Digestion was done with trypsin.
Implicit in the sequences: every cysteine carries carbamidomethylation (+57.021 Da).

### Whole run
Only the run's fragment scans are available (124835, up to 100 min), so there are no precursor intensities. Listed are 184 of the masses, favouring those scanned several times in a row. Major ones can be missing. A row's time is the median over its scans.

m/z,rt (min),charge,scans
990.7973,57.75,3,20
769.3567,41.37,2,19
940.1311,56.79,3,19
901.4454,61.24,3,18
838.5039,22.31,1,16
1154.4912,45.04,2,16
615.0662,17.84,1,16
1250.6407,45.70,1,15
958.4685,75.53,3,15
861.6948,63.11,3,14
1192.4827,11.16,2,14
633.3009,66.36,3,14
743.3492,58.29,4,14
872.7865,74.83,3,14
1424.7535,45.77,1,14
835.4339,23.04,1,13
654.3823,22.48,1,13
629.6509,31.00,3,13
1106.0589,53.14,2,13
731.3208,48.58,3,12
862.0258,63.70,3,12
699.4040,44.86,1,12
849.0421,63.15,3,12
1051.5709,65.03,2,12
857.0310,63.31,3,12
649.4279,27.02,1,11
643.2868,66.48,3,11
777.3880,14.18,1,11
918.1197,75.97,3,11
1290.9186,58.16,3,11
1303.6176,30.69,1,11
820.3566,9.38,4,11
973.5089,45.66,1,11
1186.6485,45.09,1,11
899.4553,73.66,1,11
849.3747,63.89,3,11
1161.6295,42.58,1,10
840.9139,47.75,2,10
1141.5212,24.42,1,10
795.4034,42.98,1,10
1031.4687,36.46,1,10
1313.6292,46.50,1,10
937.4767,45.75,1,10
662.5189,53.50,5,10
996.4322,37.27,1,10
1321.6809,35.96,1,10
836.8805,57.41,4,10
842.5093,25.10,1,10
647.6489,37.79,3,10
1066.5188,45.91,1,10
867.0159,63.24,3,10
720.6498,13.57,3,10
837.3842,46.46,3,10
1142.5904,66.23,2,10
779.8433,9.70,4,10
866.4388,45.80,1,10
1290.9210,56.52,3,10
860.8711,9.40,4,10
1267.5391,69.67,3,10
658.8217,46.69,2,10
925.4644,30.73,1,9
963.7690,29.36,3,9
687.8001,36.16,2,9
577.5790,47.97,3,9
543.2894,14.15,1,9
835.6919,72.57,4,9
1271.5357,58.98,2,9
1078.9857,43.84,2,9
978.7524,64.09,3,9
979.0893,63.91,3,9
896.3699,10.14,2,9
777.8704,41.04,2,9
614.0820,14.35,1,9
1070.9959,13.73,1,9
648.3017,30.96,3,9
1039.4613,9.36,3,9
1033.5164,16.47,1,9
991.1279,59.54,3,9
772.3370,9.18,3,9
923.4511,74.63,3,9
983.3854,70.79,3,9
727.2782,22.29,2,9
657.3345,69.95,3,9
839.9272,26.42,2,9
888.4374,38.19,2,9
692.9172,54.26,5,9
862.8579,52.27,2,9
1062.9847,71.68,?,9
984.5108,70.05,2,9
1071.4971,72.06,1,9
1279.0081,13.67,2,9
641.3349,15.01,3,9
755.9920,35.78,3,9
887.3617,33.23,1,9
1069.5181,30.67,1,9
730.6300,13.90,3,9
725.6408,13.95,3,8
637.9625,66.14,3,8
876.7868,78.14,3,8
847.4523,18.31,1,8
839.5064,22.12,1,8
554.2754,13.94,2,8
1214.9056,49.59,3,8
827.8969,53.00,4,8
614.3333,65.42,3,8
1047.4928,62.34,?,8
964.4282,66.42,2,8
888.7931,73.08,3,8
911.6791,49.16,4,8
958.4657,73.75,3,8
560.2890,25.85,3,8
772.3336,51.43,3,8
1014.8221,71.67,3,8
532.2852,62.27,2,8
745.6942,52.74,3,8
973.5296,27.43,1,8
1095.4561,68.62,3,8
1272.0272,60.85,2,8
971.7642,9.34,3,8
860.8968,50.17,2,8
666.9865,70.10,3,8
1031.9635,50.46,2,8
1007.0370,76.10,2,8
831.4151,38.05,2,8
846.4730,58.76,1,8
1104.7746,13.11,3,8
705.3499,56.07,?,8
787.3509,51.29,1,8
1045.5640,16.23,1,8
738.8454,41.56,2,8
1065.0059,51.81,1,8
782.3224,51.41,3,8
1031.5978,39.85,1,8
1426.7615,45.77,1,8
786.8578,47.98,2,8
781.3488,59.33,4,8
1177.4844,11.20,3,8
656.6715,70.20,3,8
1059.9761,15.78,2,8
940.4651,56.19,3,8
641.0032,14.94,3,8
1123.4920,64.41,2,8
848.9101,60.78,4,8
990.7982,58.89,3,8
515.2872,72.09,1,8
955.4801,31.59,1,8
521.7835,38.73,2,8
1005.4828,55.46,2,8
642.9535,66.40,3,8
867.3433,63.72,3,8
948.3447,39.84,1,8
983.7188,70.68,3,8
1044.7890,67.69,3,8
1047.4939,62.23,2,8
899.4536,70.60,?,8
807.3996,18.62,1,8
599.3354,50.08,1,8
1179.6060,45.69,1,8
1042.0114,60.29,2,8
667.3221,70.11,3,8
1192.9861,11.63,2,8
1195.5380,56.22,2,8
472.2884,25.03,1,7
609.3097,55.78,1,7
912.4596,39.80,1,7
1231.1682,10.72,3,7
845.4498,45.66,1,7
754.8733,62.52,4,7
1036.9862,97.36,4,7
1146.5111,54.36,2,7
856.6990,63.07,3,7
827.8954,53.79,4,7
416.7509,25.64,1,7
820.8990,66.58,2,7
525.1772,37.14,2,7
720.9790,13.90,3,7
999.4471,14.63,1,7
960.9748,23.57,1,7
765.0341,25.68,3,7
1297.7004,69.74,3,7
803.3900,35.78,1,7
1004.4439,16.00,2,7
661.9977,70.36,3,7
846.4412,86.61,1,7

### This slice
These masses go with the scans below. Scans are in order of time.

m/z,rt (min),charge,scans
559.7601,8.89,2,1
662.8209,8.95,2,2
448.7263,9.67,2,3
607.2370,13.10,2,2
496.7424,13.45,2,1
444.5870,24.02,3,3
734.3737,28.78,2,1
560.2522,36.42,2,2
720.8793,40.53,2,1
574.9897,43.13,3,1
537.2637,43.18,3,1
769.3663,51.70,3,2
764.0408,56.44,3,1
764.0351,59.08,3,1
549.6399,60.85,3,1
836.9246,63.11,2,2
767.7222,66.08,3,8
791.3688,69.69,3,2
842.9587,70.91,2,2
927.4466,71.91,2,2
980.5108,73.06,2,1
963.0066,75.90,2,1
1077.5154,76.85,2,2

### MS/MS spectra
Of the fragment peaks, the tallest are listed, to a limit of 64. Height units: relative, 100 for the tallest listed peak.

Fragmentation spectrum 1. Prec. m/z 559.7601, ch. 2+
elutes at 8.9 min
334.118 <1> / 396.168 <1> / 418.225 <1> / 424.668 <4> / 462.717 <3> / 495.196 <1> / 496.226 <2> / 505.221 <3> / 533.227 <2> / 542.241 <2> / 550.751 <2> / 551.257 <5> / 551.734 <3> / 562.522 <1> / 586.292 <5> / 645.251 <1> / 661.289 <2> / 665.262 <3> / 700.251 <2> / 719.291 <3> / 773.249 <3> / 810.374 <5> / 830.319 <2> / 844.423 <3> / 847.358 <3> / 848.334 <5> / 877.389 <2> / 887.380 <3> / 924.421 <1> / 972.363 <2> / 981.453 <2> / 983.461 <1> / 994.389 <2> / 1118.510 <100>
Top hit: HGNSHQGEPR
Confidence in the match: fairly high, 90%
Peak labels: b4 at 396.168 | y8++ at 462.717 | b5 at 533.227 | prec-H2O++ at 550.751 | y5 at 586.292 | b6 at 661.289 | y7 at 810.374 | b8-NH3 at 830.319 | b8 at 847.358 | y8 at 924.421 | y9 at 981.453 | prec at 1118.510

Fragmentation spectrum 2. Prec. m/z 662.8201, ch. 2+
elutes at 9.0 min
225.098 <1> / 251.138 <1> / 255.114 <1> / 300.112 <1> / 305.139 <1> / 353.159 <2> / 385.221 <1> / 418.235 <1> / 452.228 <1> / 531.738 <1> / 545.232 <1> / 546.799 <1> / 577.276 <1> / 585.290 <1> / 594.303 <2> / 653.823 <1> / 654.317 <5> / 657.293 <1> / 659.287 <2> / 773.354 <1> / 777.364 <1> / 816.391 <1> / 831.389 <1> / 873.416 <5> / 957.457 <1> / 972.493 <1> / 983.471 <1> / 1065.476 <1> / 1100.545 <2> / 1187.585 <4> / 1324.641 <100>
Top hit: HSQVGQGQSSGPR
Confidence in the match: fairly high, 90%
Peak labels: b2 at 225.098 | b3 at 353.159 | b4 at 452.228 | y12-H2O++ at 585.290 | y12++ at 594.303 | prec-H2O++ at 653.823 | prec-NH3++ at 654.317 | y8 at 816.391 | y9 at 873.416 | y10 at 972.493 | y11 at 1100.545 | y12 at 1187.585 | prec at 1324.641

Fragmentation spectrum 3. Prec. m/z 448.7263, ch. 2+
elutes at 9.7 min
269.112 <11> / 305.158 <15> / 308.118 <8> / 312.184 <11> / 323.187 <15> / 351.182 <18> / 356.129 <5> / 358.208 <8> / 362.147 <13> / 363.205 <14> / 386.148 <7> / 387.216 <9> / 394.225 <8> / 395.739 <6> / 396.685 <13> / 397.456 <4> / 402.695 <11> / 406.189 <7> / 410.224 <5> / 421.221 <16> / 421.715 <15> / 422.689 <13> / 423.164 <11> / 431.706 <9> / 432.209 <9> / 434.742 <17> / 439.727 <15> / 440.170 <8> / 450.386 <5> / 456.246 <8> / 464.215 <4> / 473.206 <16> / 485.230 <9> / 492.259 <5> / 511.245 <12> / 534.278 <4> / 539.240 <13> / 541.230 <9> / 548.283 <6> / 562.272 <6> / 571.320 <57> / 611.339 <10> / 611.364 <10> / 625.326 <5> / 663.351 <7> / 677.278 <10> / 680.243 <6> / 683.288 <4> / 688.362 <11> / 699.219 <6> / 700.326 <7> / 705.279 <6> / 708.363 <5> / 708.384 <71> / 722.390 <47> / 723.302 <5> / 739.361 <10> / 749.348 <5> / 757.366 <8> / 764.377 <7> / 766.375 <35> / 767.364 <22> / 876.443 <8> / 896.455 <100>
Top hit: GMHGGVPGGK
Confidence in the match: fairly high, 90%
Peak labels: b3-H2O at 308.118 | y4 at 358.208 | b5 at 440.170 | a6 at 511.245 | b6 at 539.240 | y7 at 571.320 | y8 at 708.384

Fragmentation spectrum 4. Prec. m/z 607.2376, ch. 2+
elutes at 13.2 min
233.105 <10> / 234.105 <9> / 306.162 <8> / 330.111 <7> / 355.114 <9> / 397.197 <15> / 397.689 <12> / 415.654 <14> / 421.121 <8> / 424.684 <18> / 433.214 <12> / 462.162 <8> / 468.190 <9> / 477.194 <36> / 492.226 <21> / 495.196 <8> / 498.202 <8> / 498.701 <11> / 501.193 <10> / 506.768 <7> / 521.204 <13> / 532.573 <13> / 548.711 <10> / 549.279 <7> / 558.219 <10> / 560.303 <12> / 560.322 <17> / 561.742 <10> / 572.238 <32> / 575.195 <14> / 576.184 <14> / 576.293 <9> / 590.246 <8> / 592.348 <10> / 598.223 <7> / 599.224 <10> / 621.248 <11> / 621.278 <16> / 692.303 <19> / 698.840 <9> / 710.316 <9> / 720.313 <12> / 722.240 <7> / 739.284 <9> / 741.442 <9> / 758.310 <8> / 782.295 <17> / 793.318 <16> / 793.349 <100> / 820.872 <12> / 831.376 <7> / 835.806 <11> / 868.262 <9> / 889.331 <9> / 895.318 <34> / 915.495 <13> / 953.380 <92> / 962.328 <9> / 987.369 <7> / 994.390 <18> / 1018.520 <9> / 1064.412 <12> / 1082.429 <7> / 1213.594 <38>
Top hit: MECTAEDAMR
Confidence in the match: high, 99%
Peak labels: y2 at 306.162 | b3 at 421.121 | internal ECTA at 462.162 | y8-H2O++ at 468.190 | y8++ at 477.194 | y4 at 492.226 | b5-H2O at 575.195 | prec-H2O++ at 598.223 | y5 at 621.278 | y6 at 692.303 | b6 at 722.240 | y7 at 793.349 | y8 at 953.380 | y9-H2O at 1064.412 | y9 at 1082.429

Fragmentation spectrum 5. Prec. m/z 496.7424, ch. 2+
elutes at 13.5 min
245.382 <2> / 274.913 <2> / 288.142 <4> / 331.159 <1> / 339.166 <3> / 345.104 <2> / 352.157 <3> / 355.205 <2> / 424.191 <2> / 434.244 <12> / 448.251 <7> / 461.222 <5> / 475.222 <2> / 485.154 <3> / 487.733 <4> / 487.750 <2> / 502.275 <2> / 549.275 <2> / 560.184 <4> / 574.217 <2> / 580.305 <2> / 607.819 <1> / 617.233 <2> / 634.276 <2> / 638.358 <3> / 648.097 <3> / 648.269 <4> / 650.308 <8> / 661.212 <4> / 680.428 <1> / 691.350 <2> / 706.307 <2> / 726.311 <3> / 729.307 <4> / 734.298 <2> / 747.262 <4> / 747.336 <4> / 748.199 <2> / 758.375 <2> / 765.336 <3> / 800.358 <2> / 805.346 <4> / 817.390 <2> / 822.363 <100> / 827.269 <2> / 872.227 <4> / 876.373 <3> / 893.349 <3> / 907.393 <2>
Top hit: AVGDTDGMVK
Confidence in the match: high, 99%
Peak labels: y4 at 434.244 | y9++ at 461.222 | prec-H2O++ at 487.733 | y5 at 549.275 | y6 at 650.308 | y7-H2O at 747.336 | y7 at 765.336 | y8-NH3 at 805.346 | y8 at 822.363

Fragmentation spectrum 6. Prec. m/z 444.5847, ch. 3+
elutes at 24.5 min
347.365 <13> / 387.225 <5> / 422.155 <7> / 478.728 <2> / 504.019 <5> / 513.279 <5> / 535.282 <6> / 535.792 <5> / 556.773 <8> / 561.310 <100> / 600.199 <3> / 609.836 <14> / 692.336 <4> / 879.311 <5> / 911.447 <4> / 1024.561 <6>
Top hit: LPPLPPREDAAR
Confidence in the match: low, 40%
Also possible: KVEFGLPDLASR [very low, 15%]
The fragments do not clearly separate these candidates.
Peak labels (top candidate): b10-NH3++ at 535.282 | y10++ at 561.310 | y11++ at 609.836 | y9 at 1024.561

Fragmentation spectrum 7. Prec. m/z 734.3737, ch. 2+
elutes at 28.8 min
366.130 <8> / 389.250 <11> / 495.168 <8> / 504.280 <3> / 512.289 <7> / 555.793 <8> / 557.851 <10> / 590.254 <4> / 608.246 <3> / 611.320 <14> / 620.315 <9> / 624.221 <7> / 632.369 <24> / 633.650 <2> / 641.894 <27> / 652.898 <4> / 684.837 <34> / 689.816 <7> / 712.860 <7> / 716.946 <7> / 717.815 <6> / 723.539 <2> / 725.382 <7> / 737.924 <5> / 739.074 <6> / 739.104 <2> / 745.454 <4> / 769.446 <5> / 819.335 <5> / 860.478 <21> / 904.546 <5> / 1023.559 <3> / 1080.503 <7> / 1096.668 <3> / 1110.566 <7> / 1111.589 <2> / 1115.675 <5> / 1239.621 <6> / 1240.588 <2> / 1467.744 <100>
Top hit: VEESYDLKDTLR
Confidence in the match: high, 99%
Peak labels: internal SYD at 366.130 | y3 at 389.250 | internal ESYD at 495.168 | y4 at 504.280 | y9++ at 555.793 | b5-H2O at 590.254 | b5 at 608.246 | y10-H2O++ at 611.320 | y10++ at 620.315 | y5 at 632.369 | y11++ at 684.837 | y6 at 745.454 | y7 at 860.478 | y8 at 1023.559 | y9 at 1110.566 | y10 at 1239.621

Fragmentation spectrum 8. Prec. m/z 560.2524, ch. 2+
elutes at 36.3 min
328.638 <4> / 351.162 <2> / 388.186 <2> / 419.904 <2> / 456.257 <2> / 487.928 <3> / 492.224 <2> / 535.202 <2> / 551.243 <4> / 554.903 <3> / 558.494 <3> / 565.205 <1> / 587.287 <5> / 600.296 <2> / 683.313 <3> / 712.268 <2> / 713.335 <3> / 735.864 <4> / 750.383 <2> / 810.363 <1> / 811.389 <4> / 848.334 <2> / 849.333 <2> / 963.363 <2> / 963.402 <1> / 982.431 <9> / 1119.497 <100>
Against scan 1, the neutral mass is about 0.98 Da heavier. Shifted by that mass: that scan's b8 to 848.334, y5 to 587.287, y9 to 982.431.
Top hit: HGNSHQ[Deamidated]GEPR
Confidence in the match: low, 50%
Peak labels: prec-H2O++ at 551.243 | y5 at 587.287 | b8 at 848.334 | b8 isotope at 849.333 | y9 at 982.431 | prec at 1119.497

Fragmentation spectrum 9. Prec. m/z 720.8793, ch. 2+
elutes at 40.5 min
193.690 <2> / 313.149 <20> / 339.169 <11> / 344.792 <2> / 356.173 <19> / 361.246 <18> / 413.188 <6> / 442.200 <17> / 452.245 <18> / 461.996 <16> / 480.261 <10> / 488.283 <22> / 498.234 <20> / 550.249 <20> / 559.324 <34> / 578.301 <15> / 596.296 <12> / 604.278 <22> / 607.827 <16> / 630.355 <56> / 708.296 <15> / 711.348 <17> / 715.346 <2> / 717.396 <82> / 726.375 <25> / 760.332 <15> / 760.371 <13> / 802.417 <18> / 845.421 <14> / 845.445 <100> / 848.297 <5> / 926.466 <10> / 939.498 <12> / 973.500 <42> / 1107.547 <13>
Top hit: no reliable match

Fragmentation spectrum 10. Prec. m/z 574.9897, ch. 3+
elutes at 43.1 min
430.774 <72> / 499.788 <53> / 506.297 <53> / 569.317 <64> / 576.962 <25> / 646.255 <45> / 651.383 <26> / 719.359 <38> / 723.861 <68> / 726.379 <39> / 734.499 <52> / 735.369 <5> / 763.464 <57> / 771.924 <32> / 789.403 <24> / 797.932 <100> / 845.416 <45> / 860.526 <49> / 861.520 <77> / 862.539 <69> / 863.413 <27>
Top hit: KTLYNN[Deamidated]QPIDFLKK
Confidence in the match: low, 45%
Also possible: KTLYN[Deamidated]NQPIDFLKK [very low, 15%]
The peaks do not settle the modification site.
Peak labels (top candidate): y7++ at 430.774 | b4 at 506.297 | prec-NH3+++ at 569.317 | b6 at 735.369 | y6 at 763.464 | y13-NH3++ at 789.403 | y13++ at 797.932 | b7-H2O at 845.416 | y7 at 860.526 | b7 at 863.413

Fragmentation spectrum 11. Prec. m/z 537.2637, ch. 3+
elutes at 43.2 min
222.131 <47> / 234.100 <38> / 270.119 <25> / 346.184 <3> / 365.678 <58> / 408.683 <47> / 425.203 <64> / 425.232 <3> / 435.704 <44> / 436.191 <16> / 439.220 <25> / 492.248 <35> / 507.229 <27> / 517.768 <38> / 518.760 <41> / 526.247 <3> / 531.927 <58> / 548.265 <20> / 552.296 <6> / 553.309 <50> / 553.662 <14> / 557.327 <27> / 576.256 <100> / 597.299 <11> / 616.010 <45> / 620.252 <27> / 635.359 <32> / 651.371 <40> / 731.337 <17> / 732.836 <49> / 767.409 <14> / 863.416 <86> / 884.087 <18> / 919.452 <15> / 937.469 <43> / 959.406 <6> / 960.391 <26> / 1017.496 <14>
Top hit: GSHFFPGNN[Deamidated]VIYEK
Confidence in the match: low, 55%
Also possible: GSHFFPGN[Deamidated]NVIYEK [very low, 20%]
The peaks do not settle the modification site.
Peak labels (top candidate): y3 at 439.220 | y9++ at 517.768 | a5 at 548.265 | y4 at 552.296 | b5 at 576.256 | y5 at 651.371 | y7-NH3 at 863.416 | y8-H2O at 919.452 | y8 at 937.469 | b9 at 959.406 | y9-NH3 at 1017.496

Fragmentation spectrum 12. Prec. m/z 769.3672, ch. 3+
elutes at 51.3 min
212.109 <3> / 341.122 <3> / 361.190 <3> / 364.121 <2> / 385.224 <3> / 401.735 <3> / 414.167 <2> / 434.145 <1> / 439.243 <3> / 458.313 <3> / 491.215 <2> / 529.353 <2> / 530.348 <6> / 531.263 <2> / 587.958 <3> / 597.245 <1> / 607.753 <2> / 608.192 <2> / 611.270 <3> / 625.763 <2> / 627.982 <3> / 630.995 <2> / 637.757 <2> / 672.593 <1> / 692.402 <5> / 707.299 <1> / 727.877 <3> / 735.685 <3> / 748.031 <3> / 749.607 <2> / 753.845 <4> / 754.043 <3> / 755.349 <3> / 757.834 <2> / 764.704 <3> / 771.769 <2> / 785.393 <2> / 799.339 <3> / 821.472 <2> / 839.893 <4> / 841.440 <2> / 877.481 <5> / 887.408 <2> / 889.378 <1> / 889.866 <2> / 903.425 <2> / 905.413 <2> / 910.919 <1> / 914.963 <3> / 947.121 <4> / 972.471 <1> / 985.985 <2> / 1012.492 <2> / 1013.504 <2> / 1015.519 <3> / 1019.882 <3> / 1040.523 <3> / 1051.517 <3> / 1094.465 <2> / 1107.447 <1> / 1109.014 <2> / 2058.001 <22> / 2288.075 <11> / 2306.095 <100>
Top hit: TM[Oxidation]N[Deamidated]NFLDREQYGQYALAVR
Confidence in the match: low, 60%
Also possible: TM[Oxidation]NN[Deamidated]FLDREQYGQYALAVR [very low, 20%]
The peaks do not settle the modification site.
Peak labels (top candidate): b3 at 364.121 | y8++ at 439.243 | y4 at 458.313 | y5 at 529.353 | b5-NH3 at 608.192 | y6 at 692.402 | y18+++ at 735.685 | prec-CH4SO+++ at 748.031 | b13-NH3++ at 799.339 | y14++ at 841.440 | y8 at 877.481 | b14++ at 889.378 | y15++ at 914.963 | y17 at 2058.001 | prec at 2306.095

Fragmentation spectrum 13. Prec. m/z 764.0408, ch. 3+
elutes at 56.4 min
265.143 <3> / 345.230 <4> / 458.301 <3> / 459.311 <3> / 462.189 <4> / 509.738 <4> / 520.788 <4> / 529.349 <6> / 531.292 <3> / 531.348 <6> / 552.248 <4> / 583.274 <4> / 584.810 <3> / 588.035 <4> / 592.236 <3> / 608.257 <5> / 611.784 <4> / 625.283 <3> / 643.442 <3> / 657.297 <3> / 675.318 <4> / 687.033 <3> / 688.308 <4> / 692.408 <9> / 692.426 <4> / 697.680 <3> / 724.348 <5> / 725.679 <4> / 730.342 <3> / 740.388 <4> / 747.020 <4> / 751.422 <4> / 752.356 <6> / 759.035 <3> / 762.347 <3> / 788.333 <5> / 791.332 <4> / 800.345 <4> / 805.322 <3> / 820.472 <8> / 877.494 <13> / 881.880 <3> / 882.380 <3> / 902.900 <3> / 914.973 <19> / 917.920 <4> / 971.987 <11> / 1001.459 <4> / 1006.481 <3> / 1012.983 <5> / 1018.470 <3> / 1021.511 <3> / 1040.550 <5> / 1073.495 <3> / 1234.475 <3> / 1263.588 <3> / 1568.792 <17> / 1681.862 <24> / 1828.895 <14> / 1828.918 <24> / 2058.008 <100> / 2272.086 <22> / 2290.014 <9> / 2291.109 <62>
Top hit: TMNNFLDREQYGQYALAVR selected as M+1
Confidence in the match: fairly high, 90%
Peak labels: y3 at 345.230 | y4 at 458.301 | y9++ at 520.788 | y5 at 529.349 | b9-H2O++ at 552.248 | y10++ at 584.810 | b5 at 608.257 | b10++ at 625.283 | y6 at 692.408 | y7 at 820.472 | y8 at 877.494 | y15++ at 914.973 | y16++ at 971.987 | y9 at 1040.550 | y13 at 1568.792 | y14 at 1681.862 | y15 at 1828.918

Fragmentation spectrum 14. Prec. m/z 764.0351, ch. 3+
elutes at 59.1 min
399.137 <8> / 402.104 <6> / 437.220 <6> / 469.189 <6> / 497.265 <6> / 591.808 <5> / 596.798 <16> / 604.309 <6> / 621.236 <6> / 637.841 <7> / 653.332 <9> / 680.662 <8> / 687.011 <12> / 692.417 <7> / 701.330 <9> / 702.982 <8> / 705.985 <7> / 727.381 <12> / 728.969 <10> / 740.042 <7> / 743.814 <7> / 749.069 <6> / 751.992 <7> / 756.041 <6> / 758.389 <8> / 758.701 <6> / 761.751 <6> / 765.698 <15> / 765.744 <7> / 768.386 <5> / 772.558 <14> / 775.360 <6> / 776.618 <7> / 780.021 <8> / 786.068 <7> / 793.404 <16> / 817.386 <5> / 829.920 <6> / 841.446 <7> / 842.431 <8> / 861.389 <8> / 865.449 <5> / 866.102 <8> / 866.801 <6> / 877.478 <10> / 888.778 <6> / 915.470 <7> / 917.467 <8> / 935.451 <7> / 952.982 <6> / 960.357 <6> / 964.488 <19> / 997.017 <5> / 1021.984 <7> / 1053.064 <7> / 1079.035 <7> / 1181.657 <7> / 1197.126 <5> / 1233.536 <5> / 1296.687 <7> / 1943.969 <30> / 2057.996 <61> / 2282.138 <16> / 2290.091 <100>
Top hit: TMN[Deamidated]NFLDREQYGQYALAVR
Confidence in the match: very low, 20%
Also possible: TMNN[Deamidated]FLDREQYGQYALAVR [very low, 15%]
The peaks do not settle the modification site.
Peak labels (top candidate): y6 at 692.417 | y12++ at 727.381 | y14++ at 841.446 | y8 at 877.478 | b10-NH3 at 1233.536 | y17 at 2057.996 | prec at 2290.091

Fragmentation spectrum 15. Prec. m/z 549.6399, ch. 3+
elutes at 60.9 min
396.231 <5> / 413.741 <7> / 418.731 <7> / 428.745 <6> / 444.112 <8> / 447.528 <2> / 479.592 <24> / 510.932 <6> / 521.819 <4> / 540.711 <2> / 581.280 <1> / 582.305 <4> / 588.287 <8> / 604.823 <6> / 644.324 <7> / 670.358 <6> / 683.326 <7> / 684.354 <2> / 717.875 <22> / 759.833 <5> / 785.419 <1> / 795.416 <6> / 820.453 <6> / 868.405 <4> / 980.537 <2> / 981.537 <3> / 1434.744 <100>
Top hit: VIPELN[Deamidated]GKLTGMAFR
Confidence in the match: very low, 30%
Peak labels: y5 at 581.280 | y11++ at 604.823 | y13++ at 717.875 | y7 at 795.416 | y9 at 980.537 | y13 at 1434.744

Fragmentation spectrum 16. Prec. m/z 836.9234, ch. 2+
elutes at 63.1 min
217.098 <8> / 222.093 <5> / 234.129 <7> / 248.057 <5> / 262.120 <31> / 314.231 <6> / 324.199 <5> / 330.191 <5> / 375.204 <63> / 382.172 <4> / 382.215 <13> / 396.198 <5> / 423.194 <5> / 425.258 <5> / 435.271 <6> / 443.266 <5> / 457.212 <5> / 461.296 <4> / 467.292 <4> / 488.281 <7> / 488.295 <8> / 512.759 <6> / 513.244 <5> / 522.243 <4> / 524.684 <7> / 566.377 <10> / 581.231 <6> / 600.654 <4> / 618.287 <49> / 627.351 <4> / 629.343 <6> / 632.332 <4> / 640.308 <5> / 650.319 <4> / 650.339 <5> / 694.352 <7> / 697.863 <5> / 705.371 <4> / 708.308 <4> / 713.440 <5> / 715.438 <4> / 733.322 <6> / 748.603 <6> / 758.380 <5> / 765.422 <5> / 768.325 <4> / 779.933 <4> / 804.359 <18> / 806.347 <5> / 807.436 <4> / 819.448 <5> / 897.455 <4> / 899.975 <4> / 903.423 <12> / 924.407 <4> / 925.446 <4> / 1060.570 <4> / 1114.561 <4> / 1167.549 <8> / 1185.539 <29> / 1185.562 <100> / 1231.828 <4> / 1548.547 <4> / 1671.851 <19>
Top hit: FNLIPANVADPGADMK
Confidence in the match: fairly high, 90%
Peak labels: b2 at 262.120 | b3 at 375.204 | y7 at 733.322 | y8 at 804.359 | y9 at 903.423 | y12-H2O at 1167.549 | y12 at 1185.562

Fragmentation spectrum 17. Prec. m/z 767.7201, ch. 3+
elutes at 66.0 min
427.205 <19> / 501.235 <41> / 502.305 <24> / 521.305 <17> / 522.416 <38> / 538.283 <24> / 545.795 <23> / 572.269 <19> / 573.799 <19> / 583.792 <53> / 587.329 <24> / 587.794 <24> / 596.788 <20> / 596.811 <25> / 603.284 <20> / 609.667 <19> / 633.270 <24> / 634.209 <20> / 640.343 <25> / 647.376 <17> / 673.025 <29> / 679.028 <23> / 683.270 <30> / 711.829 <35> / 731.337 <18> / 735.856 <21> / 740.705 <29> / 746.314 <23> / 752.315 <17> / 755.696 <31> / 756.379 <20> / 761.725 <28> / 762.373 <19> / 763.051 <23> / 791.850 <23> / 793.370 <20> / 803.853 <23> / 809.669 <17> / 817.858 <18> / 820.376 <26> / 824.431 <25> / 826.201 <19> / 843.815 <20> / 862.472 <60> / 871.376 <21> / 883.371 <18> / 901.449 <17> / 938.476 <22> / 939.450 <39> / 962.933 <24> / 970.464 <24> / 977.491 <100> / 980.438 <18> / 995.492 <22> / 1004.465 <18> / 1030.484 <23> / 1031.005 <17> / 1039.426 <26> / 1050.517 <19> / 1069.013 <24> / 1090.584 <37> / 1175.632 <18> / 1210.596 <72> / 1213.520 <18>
Top hit: none found

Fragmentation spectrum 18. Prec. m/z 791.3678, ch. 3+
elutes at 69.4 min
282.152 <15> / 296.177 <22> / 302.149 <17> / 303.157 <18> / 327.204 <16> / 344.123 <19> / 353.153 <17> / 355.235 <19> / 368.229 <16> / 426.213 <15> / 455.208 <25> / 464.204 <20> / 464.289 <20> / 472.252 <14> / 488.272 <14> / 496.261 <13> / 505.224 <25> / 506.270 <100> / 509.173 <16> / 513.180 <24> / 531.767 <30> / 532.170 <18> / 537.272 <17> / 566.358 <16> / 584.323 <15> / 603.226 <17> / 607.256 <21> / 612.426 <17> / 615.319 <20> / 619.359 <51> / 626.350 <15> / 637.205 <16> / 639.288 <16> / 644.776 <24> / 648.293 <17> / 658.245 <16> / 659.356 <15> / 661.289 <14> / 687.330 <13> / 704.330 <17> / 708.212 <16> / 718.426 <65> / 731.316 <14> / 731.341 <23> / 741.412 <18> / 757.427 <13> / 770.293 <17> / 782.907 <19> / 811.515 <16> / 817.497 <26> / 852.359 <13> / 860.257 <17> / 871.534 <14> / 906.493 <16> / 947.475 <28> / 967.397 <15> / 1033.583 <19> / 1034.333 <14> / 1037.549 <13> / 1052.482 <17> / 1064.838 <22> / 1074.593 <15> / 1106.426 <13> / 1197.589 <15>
Top hit: MVAWSSSENMSEESVVLSFPR
Confidence in the match: fairly high, 90%
Peak labels: b3 at 302.149 | y4 at 506.270 | y5 at 619.359 | y6 at 718.426 | b7-H2O at 731.316 | y7 at 817.497 | y9 at 1033.583 | b10-NH3 at 1106.426

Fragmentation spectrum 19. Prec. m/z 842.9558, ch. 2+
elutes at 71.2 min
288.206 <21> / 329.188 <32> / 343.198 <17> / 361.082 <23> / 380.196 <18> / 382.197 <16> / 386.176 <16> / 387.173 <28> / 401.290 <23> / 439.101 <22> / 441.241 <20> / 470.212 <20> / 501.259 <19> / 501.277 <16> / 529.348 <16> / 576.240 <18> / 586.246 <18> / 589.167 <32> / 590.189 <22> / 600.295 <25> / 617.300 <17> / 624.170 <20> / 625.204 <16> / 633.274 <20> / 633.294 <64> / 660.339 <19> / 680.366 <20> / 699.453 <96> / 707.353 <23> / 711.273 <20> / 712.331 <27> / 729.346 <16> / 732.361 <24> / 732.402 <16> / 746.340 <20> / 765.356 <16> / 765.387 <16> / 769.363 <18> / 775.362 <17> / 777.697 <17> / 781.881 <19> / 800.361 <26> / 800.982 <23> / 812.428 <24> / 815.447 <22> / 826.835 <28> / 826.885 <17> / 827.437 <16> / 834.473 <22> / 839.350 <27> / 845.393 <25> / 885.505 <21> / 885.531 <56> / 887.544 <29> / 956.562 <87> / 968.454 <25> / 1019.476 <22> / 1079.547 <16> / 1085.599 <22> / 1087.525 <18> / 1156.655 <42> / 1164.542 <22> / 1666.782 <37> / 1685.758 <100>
Top hit: TINEAAEAWGLQILR
Confidence in the match: high, 99%
Peak labels: y2 at 288.206 | b3 at 329.188 | y3 at 401.290 | y4 at 529.348 | b6 at 600.295 | y6 at 699.453 | b7 at 729.346 | y7 at 885.531 | y8 at 956.562 | b9-H2O at 968.454 | y9 at 1085.599 | y10 at 1156.655

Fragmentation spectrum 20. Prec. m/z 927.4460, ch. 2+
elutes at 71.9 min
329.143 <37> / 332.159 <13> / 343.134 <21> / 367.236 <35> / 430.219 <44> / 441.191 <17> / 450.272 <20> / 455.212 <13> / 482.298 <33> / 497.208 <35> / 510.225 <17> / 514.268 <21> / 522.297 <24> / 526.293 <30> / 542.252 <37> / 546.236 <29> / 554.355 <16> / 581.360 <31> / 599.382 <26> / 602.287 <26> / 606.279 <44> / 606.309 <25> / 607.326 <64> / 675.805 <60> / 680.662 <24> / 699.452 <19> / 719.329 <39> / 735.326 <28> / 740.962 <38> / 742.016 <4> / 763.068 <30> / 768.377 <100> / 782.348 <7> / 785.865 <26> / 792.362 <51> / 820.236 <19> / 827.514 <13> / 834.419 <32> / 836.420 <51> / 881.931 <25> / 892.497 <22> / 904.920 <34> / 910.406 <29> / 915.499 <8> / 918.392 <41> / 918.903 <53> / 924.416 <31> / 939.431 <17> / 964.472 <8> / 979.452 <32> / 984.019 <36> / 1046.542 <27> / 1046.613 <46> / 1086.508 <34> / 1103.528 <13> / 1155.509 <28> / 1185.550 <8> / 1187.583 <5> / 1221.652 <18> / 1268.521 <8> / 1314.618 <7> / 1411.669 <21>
Top hit: EVVDPEVFFN[Deamidated]ATGCLR
Confidence in the match: fairly high, 85%
Peak labels: y5 at 606.309 | b7 at 768.377 | y7 at 792.362 | y8 at 939.431 | y9 at 1086.508 | y10 at 1185.550 | y11 at 1314.618 | y12 at 1411.669

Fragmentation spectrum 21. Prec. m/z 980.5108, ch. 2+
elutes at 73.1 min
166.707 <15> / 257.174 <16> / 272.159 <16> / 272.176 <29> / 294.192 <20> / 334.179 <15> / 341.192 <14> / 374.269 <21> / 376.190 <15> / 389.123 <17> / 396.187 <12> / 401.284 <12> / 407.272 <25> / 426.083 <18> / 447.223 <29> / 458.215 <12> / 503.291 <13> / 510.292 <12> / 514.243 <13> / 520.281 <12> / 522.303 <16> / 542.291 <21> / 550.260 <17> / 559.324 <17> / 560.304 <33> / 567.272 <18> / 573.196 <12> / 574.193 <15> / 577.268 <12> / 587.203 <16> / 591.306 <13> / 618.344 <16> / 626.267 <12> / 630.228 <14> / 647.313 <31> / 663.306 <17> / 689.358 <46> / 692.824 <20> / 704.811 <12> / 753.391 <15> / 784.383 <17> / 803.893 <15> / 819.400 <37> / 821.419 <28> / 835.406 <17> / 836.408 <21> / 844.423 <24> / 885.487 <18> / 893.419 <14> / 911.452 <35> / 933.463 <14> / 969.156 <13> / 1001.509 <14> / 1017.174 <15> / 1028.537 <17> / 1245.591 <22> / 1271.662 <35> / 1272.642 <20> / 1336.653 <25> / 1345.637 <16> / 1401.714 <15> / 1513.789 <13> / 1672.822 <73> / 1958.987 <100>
Top hit: LADFLEPELITAPYDPR
Confidence in the match: high, 99%
Peak labels: a3 at 272.159 | y2 at 272.176 | b4 at 447.223 | b5-H2O at 542.291 | y4 at 550.260 | b5 at 560.304 | y5 at 647.313 | b6 at 689.358 | y7 at 819.400 | b9 at 1028.537 | y11 at 1271.662 | y13 at 1513.789

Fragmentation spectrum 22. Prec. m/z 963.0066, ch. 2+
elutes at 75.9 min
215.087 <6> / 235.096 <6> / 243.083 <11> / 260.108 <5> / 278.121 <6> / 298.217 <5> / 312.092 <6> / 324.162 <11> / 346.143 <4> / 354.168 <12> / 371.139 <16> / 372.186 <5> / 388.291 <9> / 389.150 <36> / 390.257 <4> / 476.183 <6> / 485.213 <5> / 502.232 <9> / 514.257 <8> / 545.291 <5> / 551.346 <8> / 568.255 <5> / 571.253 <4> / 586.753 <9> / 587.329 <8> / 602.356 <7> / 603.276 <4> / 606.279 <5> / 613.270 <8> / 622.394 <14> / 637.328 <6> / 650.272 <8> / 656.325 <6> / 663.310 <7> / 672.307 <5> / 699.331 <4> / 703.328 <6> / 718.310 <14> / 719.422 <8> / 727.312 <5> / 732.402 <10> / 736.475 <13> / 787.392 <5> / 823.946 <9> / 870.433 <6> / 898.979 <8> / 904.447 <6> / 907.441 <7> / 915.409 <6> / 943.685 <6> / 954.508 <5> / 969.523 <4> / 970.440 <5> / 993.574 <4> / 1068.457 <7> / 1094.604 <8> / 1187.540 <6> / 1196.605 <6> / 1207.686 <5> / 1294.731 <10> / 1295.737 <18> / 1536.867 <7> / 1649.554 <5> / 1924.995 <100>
Top hit: EMQIESLTEELAYLKK
Confidence in the match: high, 99%
Peak labels: b2-H2O at 243.083 | b3-H2O at 371.139 | y3 at 388.291 | b3 at 389.150 | b4-NH3 at 485.213 | b4 at 502.232 | y4 at 551.346 | b5-H2O at 613.270 | y5 at 622.394 | b6 at 718.310 | y14-H2O++ at 823.946 | b8-NH3 at 915.409 | y8 at 993.574 | y9 at 1094.604 | y10 at 1207.686 | y11 at 1294.731 | y13 at 1536.867 | prec at 1924.995

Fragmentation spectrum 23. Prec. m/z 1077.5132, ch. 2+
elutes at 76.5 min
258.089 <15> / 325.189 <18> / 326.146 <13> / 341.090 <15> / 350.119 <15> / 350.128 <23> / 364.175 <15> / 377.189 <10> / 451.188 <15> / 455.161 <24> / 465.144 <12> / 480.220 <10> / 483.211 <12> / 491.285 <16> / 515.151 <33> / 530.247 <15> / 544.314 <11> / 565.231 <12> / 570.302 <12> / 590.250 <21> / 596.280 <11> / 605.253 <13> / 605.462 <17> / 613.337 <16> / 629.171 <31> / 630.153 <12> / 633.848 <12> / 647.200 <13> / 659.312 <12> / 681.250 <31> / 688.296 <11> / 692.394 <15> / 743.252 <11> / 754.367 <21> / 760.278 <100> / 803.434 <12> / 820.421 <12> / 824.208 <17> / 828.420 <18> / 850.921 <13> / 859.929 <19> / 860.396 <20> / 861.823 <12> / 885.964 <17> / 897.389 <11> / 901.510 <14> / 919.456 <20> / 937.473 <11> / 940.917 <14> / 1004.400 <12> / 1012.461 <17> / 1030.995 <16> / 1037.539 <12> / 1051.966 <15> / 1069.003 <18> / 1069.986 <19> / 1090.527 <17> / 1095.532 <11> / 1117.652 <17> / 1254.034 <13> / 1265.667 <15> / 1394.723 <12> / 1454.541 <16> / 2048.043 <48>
Top hit: CCQTN[Ammonia-loss]IEPIFEGYISALR
Confidence in the match: very low, 25%
Also possible: CCQ[Ammonia-loss]TNIEPIFEGYISALR [very low, 10%]
The peaks do not settle the modification site.
Peak labels (top candidate): b5-H2O at 629.171 | b5-NH3 at 630.153 | b5 at 647.200 | b6-NH3 at 743.252 | b6 at 760.278 | y9-H2O at 1037.539 | prec-NH3++ at 1069.003 | y11 at 1265.667 | y12 at 1394.723

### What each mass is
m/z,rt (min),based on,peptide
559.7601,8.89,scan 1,HGNSHQGEPR
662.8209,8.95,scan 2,HSQVGQGQSSGPR
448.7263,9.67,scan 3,GMHGGVPGGK
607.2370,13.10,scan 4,MECTAEDAMR
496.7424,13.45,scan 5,AVGDTDGMVK
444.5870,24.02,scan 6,LPPLPPREDAAR (only a guess)
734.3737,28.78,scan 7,VEESYDLKDTLR
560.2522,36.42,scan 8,HGNSHQ[Deamidated]GEPR (uncertain)
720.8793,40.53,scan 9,unknown
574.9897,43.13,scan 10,KTLYNN[Deamidated]QPIDFLKK (only a guess)
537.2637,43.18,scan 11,GSHFFPGNN[Deamidated]VIYEK (uncertain)
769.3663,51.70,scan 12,TM[Oxidation]N[Deamidated]NFLDREQYGQYALAVR (uncertain)
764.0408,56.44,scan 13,TMNNFLDREQYGQYALAVR selected as M+1
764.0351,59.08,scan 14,TMN[Deamidated]NFLDREQYGQYALAVR (only a guess)
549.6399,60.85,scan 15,VIPELN[Deamidated]GKLTGMAFR (only a guess)
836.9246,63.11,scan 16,FNLIPANVADPGADMK
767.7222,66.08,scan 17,unknown
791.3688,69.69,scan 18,MVAWSSSENMSEESVVLSFPR
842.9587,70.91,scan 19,TINEAAEAWGLQILR
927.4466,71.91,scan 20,EVVDPEVFFN[Deamidated]ATGCLR
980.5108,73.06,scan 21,LADFLEPELITAPYDPR
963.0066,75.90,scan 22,EMQIESLTEELAYLKK
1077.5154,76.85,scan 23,CCQTN[Ammonia-loss]IEPIFEGYISALR (only a guess)